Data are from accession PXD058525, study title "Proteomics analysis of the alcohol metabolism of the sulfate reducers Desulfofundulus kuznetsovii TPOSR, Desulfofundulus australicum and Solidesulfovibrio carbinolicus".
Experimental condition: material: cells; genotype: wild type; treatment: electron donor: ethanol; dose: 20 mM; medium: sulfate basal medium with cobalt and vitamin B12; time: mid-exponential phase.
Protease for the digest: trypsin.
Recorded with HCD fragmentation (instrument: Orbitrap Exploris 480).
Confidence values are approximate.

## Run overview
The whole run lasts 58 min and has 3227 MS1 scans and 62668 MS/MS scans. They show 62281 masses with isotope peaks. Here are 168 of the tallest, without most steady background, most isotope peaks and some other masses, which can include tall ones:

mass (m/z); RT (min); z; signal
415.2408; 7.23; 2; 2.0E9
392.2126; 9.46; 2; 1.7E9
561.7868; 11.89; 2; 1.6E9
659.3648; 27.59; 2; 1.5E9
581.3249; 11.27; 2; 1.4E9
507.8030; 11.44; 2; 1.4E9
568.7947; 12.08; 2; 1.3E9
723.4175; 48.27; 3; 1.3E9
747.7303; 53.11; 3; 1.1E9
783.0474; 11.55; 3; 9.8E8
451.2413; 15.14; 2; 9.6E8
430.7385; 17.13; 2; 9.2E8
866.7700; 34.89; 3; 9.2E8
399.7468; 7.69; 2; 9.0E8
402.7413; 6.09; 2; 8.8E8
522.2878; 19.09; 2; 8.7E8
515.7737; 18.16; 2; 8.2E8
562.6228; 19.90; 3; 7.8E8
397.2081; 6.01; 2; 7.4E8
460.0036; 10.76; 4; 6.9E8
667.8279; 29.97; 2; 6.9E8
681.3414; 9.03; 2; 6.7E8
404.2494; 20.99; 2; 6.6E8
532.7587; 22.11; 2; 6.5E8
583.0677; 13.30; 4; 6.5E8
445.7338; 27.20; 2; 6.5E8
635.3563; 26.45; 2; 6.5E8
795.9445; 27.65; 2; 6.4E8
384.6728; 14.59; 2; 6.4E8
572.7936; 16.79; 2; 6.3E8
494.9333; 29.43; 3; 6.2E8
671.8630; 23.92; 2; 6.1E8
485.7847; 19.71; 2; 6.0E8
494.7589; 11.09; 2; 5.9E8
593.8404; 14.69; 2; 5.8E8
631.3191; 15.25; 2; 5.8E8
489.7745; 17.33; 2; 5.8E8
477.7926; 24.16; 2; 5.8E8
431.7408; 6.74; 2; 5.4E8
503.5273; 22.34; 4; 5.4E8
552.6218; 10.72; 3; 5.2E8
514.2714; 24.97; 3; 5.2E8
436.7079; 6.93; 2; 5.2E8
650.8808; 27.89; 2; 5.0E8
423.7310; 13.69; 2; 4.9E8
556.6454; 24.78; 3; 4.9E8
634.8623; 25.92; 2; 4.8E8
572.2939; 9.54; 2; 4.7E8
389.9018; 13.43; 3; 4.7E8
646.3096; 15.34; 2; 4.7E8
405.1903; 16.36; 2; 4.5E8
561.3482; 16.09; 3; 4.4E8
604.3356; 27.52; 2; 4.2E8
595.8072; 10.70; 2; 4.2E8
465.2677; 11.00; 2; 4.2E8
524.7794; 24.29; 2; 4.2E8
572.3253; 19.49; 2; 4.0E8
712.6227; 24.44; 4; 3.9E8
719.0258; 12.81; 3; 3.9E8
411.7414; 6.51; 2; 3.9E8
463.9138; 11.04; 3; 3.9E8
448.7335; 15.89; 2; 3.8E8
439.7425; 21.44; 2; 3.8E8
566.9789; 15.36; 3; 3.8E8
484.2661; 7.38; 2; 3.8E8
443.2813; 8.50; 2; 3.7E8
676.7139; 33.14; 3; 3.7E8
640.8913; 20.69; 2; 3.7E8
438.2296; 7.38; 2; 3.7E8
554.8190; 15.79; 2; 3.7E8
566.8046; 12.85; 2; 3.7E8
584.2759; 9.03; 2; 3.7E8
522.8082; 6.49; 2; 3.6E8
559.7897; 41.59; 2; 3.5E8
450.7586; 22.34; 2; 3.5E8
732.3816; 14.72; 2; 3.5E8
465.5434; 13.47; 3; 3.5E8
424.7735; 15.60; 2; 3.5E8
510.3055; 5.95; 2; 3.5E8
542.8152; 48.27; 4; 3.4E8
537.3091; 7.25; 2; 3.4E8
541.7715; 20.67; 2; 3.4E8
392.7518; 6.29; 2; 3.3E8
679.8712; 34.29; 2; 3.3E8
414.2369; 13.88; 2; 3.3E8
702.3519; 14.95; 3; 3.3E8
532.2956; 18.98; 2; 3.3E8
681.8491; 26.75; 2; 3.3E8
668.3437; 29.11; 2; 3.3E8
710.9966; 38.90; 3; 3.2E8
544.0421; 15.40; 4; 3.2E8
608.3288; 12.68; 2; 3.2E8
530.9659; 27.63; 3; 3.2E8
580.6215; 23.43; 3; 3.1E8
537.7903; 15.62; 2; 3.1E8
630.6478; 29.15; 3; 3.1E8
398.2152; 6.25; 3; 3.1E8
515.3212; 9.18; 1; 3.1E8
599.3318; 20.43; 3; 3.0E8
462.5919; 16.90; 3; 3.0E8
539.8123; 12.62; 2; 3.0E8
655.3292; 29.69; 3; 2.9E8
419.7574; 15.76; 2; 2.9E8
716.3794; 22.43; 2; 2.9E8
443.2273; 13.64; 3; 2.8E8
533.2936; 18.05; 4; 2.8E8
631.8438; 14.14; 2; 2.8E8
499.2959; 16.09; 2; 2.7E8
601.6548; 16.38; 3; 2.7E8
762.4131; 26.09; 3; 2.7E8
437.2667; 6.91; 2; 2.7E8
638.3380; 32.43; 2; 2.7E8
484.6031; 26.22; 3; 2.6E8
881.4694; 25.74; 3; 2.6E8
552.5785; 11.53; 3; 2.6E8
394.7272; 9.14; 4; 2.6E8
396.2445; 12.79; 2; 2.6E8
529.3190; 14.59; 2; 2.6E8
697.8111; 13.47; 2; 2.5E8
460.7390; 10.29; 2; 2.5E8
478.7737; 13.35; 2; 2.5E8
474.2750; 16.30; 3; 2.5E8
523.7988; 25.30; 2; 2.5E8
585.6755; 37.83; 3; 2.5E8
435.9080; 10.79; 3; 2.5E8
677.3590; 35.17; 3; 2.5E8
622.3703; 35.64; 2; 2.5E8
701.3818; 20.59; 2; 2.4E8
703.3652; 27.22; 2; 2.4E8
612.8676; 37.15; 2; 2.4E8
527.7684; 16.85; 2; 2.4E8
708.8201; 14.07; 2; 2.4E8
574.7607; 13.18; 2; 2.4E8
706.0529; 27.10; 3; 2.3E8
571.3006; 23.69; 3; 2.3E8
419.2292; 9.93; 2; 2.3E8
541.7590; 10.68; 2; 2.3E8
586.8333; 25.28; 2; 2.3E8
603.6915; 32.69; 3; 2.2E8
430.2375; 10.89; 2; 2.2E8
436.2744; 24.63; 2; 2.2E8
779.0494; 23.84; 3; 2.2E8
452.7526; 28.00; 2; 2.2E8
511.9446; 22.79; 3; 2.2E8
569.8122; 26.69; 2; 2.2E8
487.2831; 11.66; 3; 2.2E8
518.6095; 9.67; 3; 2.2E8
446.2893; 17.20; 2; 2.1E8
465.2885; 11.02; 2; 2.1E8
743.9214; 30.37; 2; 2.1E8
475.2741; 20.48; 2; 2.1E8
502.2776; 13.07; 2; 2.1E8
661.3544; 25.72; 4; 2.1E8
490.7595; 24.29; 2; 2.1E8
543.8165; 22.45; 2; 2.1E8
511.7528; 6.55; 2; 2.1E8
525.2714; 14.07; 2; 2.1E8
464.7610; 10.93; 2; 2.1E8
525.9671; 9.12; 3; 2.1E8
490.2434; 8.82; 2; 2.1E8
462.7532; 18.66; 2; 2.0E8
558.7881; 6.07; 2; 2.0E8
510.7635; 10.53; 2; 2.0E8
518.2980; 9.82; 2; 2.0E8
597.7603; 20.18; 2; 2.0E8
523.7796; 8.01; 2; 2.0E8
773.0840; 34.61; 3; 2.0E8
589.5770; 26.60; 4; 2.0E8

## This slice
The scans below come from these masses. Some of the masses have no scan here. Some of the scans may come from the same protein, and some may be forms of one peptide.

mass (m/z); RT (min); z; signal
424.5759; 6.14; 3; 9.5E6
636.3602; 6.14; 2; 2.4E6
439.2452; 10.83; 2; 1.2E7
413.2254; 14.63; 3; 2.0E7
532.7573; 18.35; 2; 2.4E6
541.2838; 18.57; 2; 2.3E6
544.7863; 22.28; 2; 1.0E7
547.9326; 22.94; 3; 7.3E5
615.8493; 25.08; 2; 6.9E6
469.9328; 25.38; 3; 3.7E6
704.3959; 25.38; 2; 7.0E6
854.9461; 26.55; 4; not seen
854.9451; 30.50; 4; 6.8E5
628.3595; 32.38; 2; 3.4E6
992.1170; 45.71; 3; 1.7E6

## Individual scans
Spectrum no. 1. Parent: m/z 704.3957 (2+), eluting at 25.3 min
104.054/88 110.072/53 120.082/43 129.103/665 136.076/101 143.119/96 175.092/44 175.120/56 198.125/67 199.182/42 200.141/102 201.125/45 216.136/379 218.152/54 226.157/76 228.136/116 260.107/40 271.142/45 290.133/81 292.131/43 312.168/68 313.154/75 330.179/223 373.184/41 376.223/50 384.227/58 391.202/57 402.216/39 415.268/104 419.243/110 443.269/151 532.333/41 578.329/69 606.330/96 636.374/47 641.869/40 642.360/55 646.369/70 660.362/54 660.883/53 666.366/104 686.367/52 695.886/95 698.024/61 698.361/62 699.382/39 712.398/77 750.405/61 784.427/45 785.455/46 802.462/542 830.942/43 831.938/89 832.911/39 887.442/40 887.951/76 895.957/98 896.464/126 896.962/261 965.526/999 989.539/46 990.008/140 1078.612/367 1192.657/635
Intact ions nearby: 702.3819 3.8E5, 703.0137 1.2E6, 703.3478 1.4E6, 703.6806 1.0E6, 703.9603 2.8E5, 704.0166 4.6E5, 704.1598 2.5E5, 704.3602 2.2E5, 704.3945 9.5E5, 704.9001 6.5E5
Explained peaks: 175.120 -> y1+, 419.243 -> y3+, 532.333 -> y4+, 646.369 -> y5+, 802.462 -> y7+, 965.526 -> y8+, 1078.612 -> y9+, 1192.657 -> y10+, 660.883 -> y11++, 216.136 -> b2+, 330.179 -> b3+, 443.269 -> b4+, 606.330 -> b5+, 402.216 -> y3-NH3+, 686.367 -> y6-NH3+, 198.125 -> b2-H2O+, 312.168 -> b3-H2O+, 313.154 -> b3-NH3+, 415.268 -> a4+, 695.886 -> prec-NH3++, 200.141 -> int. NI-CO, 228.136 -> int. NI, 271.142 -> int. VGN, 376.223 -> int. IYV, 384.227 -> int. VGNL, 391.202 -> int. NIY, 120.082 -> immonium F, 136.076 -> immonium Y
Candidate: SKNIYVGNLPFR, probability 99%

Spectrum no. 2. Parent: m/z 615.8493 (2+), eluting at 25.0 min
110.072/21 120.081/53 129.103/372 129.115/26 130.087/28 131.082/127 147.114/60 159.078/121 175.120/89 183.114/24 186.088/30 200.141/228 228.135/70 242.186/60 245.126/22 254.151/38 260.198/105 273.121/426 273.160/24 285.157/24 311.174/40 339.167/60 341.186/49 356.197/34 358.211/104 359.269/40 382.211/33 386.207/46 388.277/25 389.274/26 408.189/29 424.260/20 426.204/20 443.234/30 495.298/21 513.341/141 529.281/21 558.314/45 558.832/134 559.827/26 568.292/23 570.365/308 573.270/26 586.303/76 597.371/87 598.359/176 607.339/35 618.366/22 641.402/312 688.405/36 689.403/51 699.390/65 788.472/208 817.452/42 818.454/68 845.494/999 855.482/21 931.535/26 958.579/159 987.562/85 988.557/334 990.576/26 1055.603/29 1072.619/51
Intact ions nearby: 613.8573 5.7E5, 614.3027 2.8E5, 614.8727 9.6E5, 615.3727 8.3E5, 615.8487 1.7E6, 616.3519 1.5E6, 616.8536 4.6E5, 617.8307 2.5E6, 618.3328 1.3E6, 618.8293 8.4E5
Explained peaks: 147.114 -> y1+, 260.198 -> y2+, 359.269 -> y3+, 513.341 -> y5+, 570.365 -> y6+, 641.402 -> y7+, 788.472 -> y8+, 845.494 -> y9+, 958.579 -> y10+, 1072.619 -> y11+, 159.078 -> b2+, 273.121 -> b3+, 386.207 -> b4+, 129.103 -> y1-H2O+, 130.087 -> y1-NH3+, 242.186 -> y2-H2O+, 1055.603 -> y11-NH3+, 426.204 -> b5-NH3+, 573.270 -> b6-NH3+, 131.082 -> a2+, 245.126 -> a3+, 358.211 -> a4+, 607.339 -> prec-NH3++, 186.088 -> int. AN, 200.141 -> int. NI-CO, 228.135 -> int. NI, 254.151 -> int. PGV, 285.157 -> int. NIG, 311.174 -> int. GPGV, 356.197 -> int. ANIG, 120.081 -> immonium F
Candidate: SANIGFAGPGVIK, probability 99%

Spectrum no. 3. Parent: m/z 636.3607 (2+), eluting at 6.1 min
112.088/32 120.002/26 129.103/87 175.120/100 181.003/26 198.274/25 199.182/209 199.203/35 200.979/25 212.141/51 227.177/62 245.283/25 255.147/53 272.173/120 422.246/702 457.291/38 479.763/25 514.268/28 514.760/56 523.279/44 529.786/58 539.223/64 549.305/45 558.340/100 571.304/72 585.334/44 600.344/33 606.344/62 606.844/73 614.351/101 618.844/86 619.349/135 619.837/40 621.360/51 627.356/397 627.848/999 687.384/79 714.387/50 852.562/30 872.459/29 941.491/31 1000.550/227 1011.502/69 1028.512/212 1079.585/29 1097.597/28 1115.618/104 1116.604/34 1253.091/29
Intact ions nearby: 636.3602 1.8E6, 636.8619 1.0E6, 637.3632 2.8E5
Explained peaks: 175.120 -> y1+, 272.173 -> y2+, 457.291 -> y4+, 558.340 -> y5+, 687.384 -> y6+, 422.246 -> y7++, 479.763 -> y8++, 523.279 -> y9++, 227.177 -> b2+, 585.334 -> b5+, 714.387 -> b6+, 872.459 -> b8+, 1000.550 -> b9+, 1097.597 -> b10+, 549.305 -> b10++, 255.147 -> y2-NH3+, 941.491 -> y8-NH3+, 1028.512 -> y9-NH3+, 514.268 -> y9-H2O++, 514.760 -> y9-NH3++, 571.304 -> y10-NH3++, 1079.585 -> b10-H2O+, 199.182 -> a2+, 627.356 -> prec-H2O++, 627.848 -> prec-NH3++, 112.088 -> immonium R-NH3
Candidate: LISDRETGKPR, probability 99%

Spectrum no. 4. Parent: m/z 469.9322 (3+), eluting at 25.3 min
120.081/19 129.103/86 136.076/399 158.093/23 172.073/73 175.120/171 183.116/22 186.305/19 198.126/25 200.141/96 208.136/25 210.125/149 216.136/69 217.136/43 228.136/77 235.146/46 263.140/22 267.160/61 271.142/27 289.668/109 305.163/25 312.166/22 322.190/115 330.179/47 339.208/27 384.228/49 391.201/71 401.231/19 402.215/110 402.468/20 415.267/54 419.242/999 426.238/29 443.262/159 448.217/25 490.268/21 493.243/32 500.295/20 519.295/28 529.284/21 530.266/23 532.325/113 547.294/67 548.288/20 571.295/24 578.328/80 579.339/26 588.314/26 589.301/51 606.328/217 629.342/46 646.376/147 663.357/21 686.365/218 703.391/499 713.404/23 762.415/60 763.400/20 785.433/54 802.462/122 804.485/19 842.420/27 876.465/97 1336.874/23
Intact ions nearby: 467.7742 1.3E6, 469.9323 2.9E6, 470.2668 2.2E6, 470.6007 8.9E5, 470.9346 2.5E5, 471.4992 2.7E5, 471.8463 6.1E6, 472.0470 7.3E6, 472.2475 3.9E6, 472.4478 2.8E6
Same neutral mass as scan 1, at another charge and at about the same time. Recurring here: that scan's b3+, b4+, b5+, y1+, y3+, y4+, y5+ and y7+.
Explained peaks: 175.120 -> y1+, 322.190 -> y2+, 419.242 -> y3+, 210.125 -> y3++, 532.325 -> y4+, 646.376 -> y5+, 703.391 -> y6+, 802.462 -> y7+, 216.136 -> b2+, 330.179 -> b3+, 443.262 -> b4+, 606.328 -> b5+, 762.415 -> b7+, 876.465 -> b8+, 158.093 -> y1-NH3+, 305.163 -> y2-NH3+, 401.231 -> y3-H2O+, 402.215 -> y3-NH3+, 629.342 -> y5-NH3+, 686.365 -> y6-NH3+, 785.433 -> y7-NH3+, 198.126 -> b2-H2O+, 312.166 -> b3-H2O+, 426.238 -> b4-NH3+, 588.314 -> b5-H2O+, 589.301 -> b5-NH3+, 415.267 -> a4+, 172.073 -> int. GN, 200.141 -> int. NI-CO, 228.136 -> int. NI, 235.146 -> int. YV-CO, 263.140 -> int. YV, 271.142 -> int. VGN, 384.228 -> int. VGNL, 391.201 -> int. NIY, 490.268 -> int. NIYV, 519.295 -> int. KNIY, 120.081 -> immonium F, 136.076 -> immonium Y
Candidate: SKNIYVGNLPFR, probability 98%

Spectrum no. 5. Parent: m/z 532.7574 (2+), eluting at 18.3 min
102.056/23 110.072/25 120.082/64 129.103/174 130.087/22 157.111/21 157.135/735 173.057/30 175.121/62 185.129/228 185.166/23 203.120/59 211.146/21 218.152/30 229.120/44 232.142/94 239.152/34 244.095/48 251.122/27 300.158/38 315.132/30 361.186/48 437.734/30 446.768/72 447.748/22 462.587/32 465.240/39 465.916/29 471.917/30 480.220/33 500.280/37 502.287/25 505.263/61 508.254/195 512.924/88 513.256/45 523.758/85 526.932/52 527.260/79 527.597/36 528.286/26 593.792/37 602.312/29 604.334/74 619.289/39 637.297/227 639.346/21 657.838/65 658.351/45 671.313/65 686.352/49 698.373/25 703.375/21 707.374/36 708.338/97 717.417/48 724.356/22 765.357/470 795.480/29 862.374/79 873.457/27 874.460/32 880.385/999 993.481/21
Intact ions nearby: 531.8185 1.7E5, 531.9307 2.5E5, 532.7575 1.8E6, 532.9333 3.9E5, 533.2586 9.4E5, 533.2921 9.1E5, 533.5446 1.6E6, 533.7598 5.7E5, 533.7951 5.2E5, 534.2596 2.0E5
Explained peaks: 175.121 -> y1+, 232.142 -> y2+, 361.186 -> y3+, 508.254 -> y4+, 637.297 -> y5+, 708.338 -> y6+, 765.357 -> y7+, 880.385 -> y8+, 185.129 -> b2+, 300.158 -> b3+, 157.111 -> y1-H2O+, 619.289 -> y5-H2O+, 862.374 -> y8-H2O+, 157.135 -> a2+, 173.057 -> int. DG, 229.120 -> int. LD, 244.095 -> int. DGA, 102.056 -> immonium E, 120.082 -> immonium F
Candidate: ALDGAEFEGR, probability 99%

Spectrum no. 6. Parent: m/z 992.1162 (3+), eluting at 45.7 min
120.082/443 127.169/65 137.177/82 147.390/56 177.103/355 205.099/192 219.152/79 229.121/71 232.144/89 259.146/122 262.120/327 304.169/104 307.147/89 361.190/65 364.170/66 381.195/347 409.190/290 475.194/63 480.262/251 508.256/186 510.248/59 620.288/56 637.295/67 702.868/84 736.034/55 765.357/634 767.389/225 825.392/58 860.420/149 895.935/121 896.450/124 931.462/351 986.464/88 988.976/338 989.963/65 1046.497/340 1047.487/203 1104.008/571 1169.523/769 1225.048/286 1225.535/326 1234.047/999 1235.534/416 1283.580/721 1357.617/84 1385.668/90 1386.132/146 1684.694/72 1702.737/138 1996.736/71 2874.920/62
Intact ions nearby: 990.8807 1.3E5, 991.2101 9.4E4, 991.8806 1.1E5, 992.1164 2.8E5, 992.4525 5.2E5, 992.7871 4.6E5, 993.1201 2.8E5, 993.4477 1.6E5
Explained peaks: 232.144 -> y2+, 765.357 -> y7+, 702.868 -> y13++, 767.389 -> y14++, 860.420 -> y16++, 895.935 -> y17++, 931.462 -> y18++, 988.976 -> y19++, 1046.497 -> y20++, 1104.008 -> y21++, 1283.580 -> y24++, 205.099 -> b2+, 262.120 -> b3+, 409.190 -> b4+, 508.256 -> b5+, 637.295 -> b6+, 1169.523 -> b23++, 1234.047 -> b24++, 1047.487 -> y10-NH3+, 1225.048 -> b24-H2O++, 1225.535 -> b24-NH3++, 177.103 -> a2+, 381.195 -> a4+, 480.262 -> a5+, 229.121 -> int. VE, 304.169 -> int. GFV, 120.082 -> immonium F
Candidate: GFGFVEMDDDAAADEAIRALDGAEFEGR, probability 99%

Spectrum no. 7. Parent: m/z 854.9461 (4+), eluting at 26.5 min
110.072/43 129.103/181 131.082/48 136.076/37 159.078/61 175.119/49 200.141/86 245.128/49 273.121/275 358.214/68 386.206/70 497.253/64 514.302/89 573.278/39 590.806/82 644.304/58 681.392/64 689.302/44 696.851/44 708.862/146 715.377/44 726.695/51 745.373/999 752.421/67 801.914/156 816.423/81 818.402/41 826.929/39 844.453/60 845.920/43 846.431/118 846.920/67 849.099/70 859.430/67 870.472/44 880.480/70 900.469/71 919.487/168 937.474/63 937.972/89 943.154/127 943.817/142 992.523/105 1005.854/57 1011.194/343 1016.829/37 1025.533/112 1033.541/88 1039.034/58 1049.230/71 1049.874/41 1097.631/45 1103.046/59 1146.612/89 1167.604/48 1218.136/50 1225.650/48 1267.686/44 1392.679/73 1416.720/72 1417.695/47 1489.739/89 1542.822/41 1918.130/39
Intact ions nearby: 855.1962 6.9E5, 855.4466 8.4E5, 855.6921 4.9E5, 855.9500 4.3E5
Relative to scan 2, the neutral mass is about 2186.07 Da heavier. The peaks in common include scan 2's b2+, b3+ and b4+.
Explained peaks: 175.119 -> y1+, 752.421 -> y7+, 880.480 -> y8+, 590.806 -> y10++, 1392.679 -> y12+, 696.851 -> y12++, 1489.739 -> y13+, 745.373 -> y13++, 497.253 -> y13+++, 801.914 -> y14++, 859.430 -> y15++, 937.474 -> y17++, 1103.046 -> y20++, 900.469 -> y25+++, 919.487 -> y26+++, 943.154 -> y27+++, 1011.194 -> y29+++, 159.078 -> b2+, 273.121 -> b3+, 386.206 -> b4+, 846.431 -> b25+++, 644.304 -> b7-NH3+, 131.082 -> a2+, 245.128 -> a3+, 110.072 -> immonium H, 136.076 -> immonium Y, 937.972 -> y17++ M+1
Candidate: SANIGFAGPGVIKETTGVDIPPDYHQAHNALAR, probability 99%

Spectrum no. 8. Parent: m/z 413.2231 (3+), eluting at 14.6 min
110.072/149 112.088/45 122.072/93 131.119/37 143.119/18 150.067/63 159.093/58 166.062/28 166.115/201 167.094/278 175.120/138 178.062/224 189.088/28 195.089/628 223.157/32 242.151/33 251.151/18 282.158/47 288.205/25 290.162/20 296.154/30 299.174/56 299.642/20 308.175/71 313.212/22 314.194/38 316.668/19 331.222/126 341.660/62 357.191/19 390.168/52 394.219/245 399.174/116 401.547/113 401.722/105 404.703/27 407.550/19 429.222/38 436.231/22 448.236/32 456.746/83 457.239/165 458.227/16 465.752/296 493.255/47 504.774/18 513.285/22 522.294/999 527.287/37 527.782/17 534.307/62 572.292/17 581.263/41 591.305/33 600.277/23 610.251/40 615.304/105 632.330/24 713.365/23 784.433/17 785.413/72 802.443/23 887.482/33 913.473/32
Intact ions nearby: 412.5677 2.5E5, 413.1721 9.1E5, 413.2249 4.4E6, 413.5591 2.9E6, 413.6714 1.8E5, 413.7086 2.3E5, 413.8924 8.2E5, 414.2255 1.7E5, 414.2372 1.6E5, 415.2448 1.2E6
Explained peaks: 175.120 -> y1+, 331.222 -> y2+, 166.115 -> y2++, 632.330 -> y4+, 316.668 -> y4++, 802.443 -> y6+, 401.722 -> y6++, 465.752 -> y7++, 522.294 -> y8++, 394.219 -> y9+++, 195.089 -> b2+, 308.175 -> b3+, 436.231 -> b4+, 493.255 -> b5+, 313.212 -> y2-H2O+, 314.194 -> y2-NH3+, 429.222 -> y3-NH3+, 615.304 -> y4-NH3+, 784.433 -> y6-H2O+, 785.413 -> y6-NH3+, 913.473 -> y7-NH3+, 456.746 -> y7-H2O++, 457.239 -> y7-NH3++, 513.285 -> y8-H2O++, 290.162 -> b3-H2O+, 167.094 -> a2+, 407.550 -> prec-NH3+++, 223.157 -> int. HI-CO, 242.151 -> int. IQ, 251.151 -> int. HI, 299.174 -> int. IQG, 110.072 -> immonium H, 112.088 -> immonium R-NH3, 159.093 -> immonium W
Candidate: GHIQGIWDRR, probability 90%

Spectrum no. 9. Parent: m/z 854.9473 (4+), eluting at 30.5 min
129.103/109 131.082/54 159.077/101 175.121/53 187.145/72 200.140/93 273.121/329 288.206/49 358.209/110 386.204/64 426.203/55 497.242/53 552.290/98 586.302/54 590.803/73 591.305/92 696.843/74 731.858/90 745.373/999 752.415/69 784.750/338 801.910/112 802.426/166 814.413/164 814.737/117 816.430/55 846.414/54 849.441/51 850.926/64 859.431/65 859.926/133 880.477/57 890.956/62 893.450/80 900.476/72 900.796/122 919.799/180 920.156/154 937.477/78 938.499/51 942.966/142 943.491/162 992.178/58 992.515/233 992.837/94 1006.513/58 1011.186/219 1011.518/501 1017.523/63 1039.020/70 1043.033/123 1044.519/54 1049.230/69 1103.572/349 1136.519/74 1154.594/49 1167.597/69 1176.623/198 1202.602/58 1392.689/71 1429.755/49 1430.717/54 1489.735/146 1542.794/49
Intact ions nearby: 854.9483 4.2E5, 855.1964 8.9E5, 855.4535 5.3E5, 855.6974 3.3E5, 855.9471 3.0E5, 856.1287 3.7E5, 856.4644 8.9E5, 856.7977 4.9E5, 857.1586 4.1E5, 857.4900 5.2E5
Same precursor as scan 7, but 4 min later. Recurring here: that scan's y13+, y13++, y13+++, y14++, y15++, y17++, y25+++ and y29+++.
Explained peaks: 175.121 -> y1+, 752.415 -> y7+, 880.477 -> y8+, 1017.523 -> y9+, 590.803 -> y10++, 1392.689 -> y12+, 696.843 -> y12++, 1489.735 -> y13+, 745.373 -> y13++, 497.242 -> y13+++, 801.910 -> y14++, 859.431 -> y15++, 937.477 -> y17++, 900.476 -> y25+++, 992.178 -> y28+++, 1011.186 -> y29+++, 159.077 -> b2+, 273.121 -> b3+, 386.204 -> b4+, 846.414 -> b25+++, 850.926 -> y15-NH3++, 426.203 -> b5-NH3+, 131.082 -> a2+, 358.209 -> a4+, 591.305 -> y10++ M+1, 859.926 -> y15++ M+1, 1011.518 -> y29+++ M+1
Candidate: SANIGFAGPGVIKETTGVDIPPDYHQAHNALAR, probability 90%

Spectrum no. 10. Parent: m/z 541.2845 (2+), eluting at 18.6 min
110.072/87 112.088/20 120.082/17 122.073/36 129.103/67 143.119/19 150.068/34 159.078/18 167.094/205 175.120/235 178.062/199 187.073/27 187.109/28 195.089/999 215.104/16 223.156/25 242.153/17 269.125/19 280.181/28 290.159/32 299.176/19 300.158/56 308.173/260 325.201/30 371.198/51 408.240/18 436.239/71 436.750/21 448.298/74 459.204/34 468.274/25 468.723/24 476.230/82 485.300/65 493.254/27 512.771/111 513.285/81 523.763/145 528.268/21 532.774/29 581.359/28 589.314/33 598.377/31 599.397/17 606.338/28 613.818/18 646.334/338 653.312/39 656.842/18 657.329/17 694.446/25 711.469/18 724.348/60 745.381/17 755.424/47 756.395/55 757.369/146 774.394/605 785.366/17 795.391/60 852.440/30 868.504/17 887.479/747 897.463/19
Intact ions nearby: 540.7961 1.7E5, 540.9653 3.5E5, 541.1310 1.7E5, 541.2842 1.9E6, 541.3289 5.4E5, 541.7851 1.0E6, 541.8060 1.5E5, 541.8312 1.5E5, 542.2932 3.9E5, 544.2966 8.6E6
Against scan 8, this peptide measures about 156.09 Da lighter. The peaks in common include that scan's b2+, b3+, b5+ and y1+. Moved by the same mass: scan 8's y4+ to 476.230 (y3+ here), y6+ to 646.334 (y5+ here).
Explained peaks: 175.120 -> y1+, 476.230 -> y3+, 589.314 -> y4+, 646.334 -> y5+, 774.394 -> y6+, 887.479 -> y7+, 512.771 -> y8++, 195.089 -> b2+, 308.173 -> b3+, 493.254 -> b5+, 606.338 -> b6+, 459.204 -> y3-NH3+, 757.369 -> y6-NH3+, 290.159 -> b3-H2O+, 167.094 -> a2+, 280.181 -> a3+, 532.774 -> prec-NH3++, 242.153 -> int. IQ, 110.072 -> immonium H, 112.088 -> immonium R-NH3
Candidate: GHIQGIWDR, probability 99%
Probably mixed in: GELAILPGRR/2 at m/z 541.33, with 187.073 -> b2+, 300.158 -> b3+, 371.198 -> b4+, 485.300 -> y4+, 711.469 -> y6+

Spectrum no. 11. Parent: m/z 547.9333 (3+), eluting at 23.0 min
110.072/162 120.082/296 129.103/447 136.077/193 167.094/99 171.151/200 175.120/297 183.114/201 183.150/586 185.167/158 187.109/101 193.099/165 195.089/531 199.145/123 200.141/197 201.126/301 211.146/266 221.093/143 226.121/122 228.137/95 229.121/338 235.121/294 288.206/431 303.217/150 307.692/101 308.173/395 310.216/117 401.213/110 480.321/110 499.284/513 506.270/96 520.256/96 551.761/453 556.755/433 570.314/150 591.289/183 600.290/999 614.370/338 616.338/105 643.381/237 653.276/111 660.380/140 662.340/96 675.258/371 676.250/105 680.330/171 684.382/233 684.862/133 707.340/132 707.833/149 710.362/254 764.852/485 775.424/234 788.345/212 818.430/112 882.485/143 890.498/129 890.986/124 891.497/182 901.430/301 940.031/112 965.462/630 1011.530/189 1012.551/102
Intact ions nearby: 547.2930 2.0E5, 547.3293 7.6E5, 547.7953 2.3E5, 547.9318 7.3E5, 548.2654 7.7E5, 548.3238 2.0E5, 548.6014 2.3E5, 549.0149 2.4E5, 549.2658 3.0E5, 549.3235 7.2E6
Explained peaks: 303.217 -> y2+, 680.330 -> y5+, 965.462 -> y8+, 551.761 -> y9++, 600.290 -> y10++, 707.340 -> y12++, 764.852 -> y13++, 229.121 -> b2+, 129.103 -> y1-H2O+, 401.213 -> y3-NH3+, 591.289 -> y10-H2O++, 201.126 -> a2+, 308.173 -> int. HGL, 520.256 -> int. PHGLD, 110.072 -> immonium H
Candidate: LDVDPHGLDMMDRK, probability 98%

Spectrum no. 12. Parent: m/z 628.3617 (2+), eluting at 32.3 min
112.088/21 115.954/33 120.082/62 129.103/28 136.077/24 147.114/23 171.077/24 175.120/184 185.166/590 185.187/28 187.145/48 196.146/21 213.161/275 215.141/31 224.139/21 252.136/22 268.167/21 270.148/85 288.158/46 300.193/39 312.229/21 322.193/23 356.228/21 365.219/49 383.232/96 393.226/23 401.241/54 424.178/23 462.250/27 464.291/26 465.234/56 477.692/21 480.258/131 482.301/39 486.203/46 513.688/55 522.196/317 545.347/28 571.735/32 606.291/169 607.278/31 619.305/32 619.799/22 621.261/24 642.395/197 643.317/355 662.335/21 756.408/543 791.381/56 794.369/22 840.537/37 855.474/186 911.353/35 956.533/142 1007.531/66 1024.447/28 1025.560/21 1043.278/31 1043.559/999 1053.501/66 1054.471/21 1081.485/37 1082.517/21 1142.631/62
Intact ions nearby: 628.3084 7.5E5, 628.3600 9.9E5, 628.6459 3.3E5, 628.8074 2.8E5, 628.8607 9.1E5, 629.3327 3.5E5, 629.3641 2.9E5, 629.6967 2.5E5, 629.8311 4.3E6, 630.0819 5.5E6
Explained peaks: 175.120 -> y1+, 322.193 -> y2+, 393.226 -> y3+, 480.258 -> y4+, 643.317 -> y5+, 756.408 -> y6+, 855.474 -> y7+, 956.533 -> y8+, 1043.559 -> y9+, 1142.631 -> y10+, 213.161 -> b2+, 300.193 -> b3+, 401.241 -> b4+, 462.250 -> y4-H2O+, 1025.560 -> y9-H2O+, 383.232 -> b4-H2O+, 482.301 -> b5-H2O+, 185.166 -> a2+, 270.148 -> int. VST-H2O, 288.158 -> int. VST, 112.088 -> immonium R-NH3, 120.082 -> immonium F, 136.077 -> immonium Y
Candidate: LVSTVLYSAFR, probability 99%

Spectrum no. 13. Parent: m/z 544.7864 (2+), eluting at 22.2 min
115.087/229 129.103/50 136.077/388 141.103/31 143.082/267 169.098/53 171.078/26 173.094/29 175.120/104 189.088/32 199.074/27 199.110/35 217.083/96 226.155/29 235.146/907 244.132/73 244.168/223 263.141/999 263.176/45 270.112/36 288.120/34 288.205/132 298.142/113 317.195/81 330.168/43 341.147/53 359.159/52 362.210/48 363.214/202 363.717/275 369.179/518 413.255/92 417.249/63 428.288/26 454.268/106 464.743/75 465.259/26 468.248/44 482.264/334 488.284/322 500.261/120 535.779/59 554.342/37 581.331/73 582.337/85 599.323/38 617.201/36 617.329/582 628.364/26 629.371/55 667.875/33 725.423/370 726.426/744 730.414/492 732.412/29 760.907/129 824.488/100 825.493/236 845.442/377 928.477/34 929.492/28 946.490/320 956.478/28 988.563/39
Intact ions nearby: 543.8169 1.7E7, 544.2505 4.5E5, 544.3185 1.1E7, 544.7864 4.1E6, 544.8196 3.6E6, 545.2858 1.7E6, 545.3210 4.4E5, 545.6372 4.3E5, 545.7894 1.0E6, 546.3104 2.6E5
Explained peaks: 175.120 -> y1+, 288.205 -> y2+, 417.249 -> y3+, 488.284 -> y4+, 617.329 -> y5+, 730.414 -> y6+, 845.442 -> y7+, 946.490 -> y8+, 143.082 -> b2+, 244.132 -> b3+, 359.159 -> b4+, 599.323 -> y5-H2O+, 928.477 -> y8-H2O+, 464.743 -> y8-H2O++, 500.261 -> y9-H2O++, 341.147 -> b4-H2O+, 115.087 -> a2+, 535.779 -> prec-H2O++, 270.112 -> int. ATD-H2O, 288.120 -> int. ATD, 330.168 -> int. TDL
Candidate: AATDLEAELR, probability 99%
Probably mixed in: VYVPAEAIPK/2 at m/z 543.82, with 244.168 -> y2+, 263.141 -> b2+, 362.210 -> b3+, 428.288 -> y4+, 725.423 -> y7+, 824.488 -> y8+

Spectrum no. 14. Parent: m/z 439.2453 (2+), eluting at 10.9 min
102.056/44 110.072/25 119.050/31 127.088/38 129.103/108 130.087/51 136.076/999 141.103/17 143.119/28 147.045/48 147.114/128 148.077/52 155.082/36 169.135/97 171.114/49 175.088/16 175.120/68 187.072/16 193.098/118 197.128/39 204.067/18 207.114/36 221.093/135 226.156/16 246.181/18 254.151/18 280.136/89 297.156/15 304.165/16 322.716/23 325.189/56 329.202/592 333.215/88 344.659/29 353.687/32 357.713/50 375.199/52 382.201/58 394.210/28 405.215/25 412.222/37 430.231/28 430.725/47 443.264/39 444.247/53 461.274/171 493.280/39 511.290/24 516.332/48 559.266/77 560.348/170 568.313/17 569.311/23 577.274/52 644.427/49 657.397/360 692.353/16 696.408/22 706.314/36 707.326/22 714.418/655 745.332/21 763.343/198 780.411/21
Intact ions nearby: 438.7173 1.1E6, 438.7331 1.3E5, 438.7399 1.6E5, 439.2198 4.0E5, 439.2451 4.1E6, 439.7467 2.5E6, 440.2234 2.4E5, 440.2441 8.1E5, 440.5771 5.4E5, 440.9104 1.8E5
Explained peaks: 147.114 -> y1+, 246.181 -> y2+, 333.215 -> y3+, 461.274 -> y4+, 560.348 -> y5+, 657.397 -> y6+, 329.202 -> y6++, 714.418 -> y7+, 357.713 -> y7++, 221.093 -> b2+, 129.103 -> y1-H2O+, 130.087 -> y1-NH3+, 443.264 -> y4-H2O+, 444.247 -> y4-NH3+, 696.408 -> y7-H2O+, 193.098 -> a2+, 127.088 -> int. GP-CO, 155.082 -> int. GP, 169.135 -> int. PV-CO, 197.128 -> int. PV, 254.151 -> int. GPV, 325.189 -> int. PVQ, 412.222 -> int. PVQS, 511.290 -> int. PVQSV, 136.076 -> immonium Y
Candidate: YGPVQSVK, probability 99%

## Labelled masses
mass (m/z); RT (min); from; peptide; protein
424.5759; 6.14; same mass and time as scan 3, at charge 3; LISDRETGKPR; RNA-binding protein (A0A4P6HHP0)
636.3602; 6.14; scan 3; LISDRETGKPR; RNA-binding protein (A0A4P6HHP0)
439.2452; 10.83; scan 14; YGPVQSVK; RNA-binding protein (A0A4P6HHP0)
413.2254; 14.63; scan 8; GHIQGIWDRR; Acetyl-coenzyme A carboxylase carboxyl transferase subunits beta/alpha (A0A4P6HMF1)
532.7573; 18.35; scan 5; ALDGAEFEGR; RNA-binding protein (A0A4P6HHP0)
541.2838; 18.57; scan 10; GHIQGIWDR; Acetyl-coenzyme A carboxylase carboxyl transferase subunits beta/alpha (A0A4P6HMF1)
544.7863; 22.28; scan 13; AATDLEAELR; Acetyl-coenzyme A carboxylase carboxyl transferase subunits beta/alpha (A0A4P6HMF1)
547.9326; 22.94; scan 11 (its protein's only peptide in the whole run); LDVDPHGLDMMDRK; ruvB (rests on one peptide)
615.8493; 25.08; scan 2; SANIGFAGPGVIK; Acetyl-coenzyme A carboxylase carboxyl transferase subunits beta/alpha (A0A4P6HMF1)
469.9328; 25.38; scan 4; SKNIYVGNLPFR; RNA-binding protein (A0A4P6HHP0)
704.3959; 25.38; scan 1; SKNIYVGNLPFR; RNA-binding protein (A0A4P6HHP0)
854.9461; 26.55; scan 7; SANIGFAGPGVIKETTGVDIPPDYHQAHNALAR; Acetyl-coenzyme A carboxylase carboxyl transferase subunits beta/alpha (A0A4P6HMF1)
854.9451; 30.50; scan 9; SANIGFAGPGVIKETTGVDIPPDYHQAHNALAR; Acetyl-coenzyme A carboxylase carboxyl transferase subunits beta/alpha (A0A4P6HMF1)
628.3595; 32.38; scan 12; LVSTVLYSAFR; Acetyl-coenzyme A carboxylase carboxyl transferase subunits beta/alpha (A0A4P6HMF1)
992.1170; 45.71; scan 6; GFGFVEMDDDAAADEAIRALDGAEFEGR; RNA-binding protein (A0A4P6HHP0)

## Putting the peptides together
- Scans 1, 3, 4, 5, 6 and 14: 5 peptides of RNA-binding protein (C3Y92_04425, A0A4P6HHP0, Solidesulfovibrio carbinolicus). These scans cover residues 2-13 and 26-72 of its 92 residues.
- Scans 2, 7, 8, 9, 10, 12 and 13: 6 peptides of Acetyl-coenzyme A carboxylase carboxyl transferase subunits beta/alpha (C3Y92_14705, A0A4P6HMF1, Solidesulfovibrio carbinolicus). These scans cover residues 417-426, 582-592 and 685-727 of its 748 residues.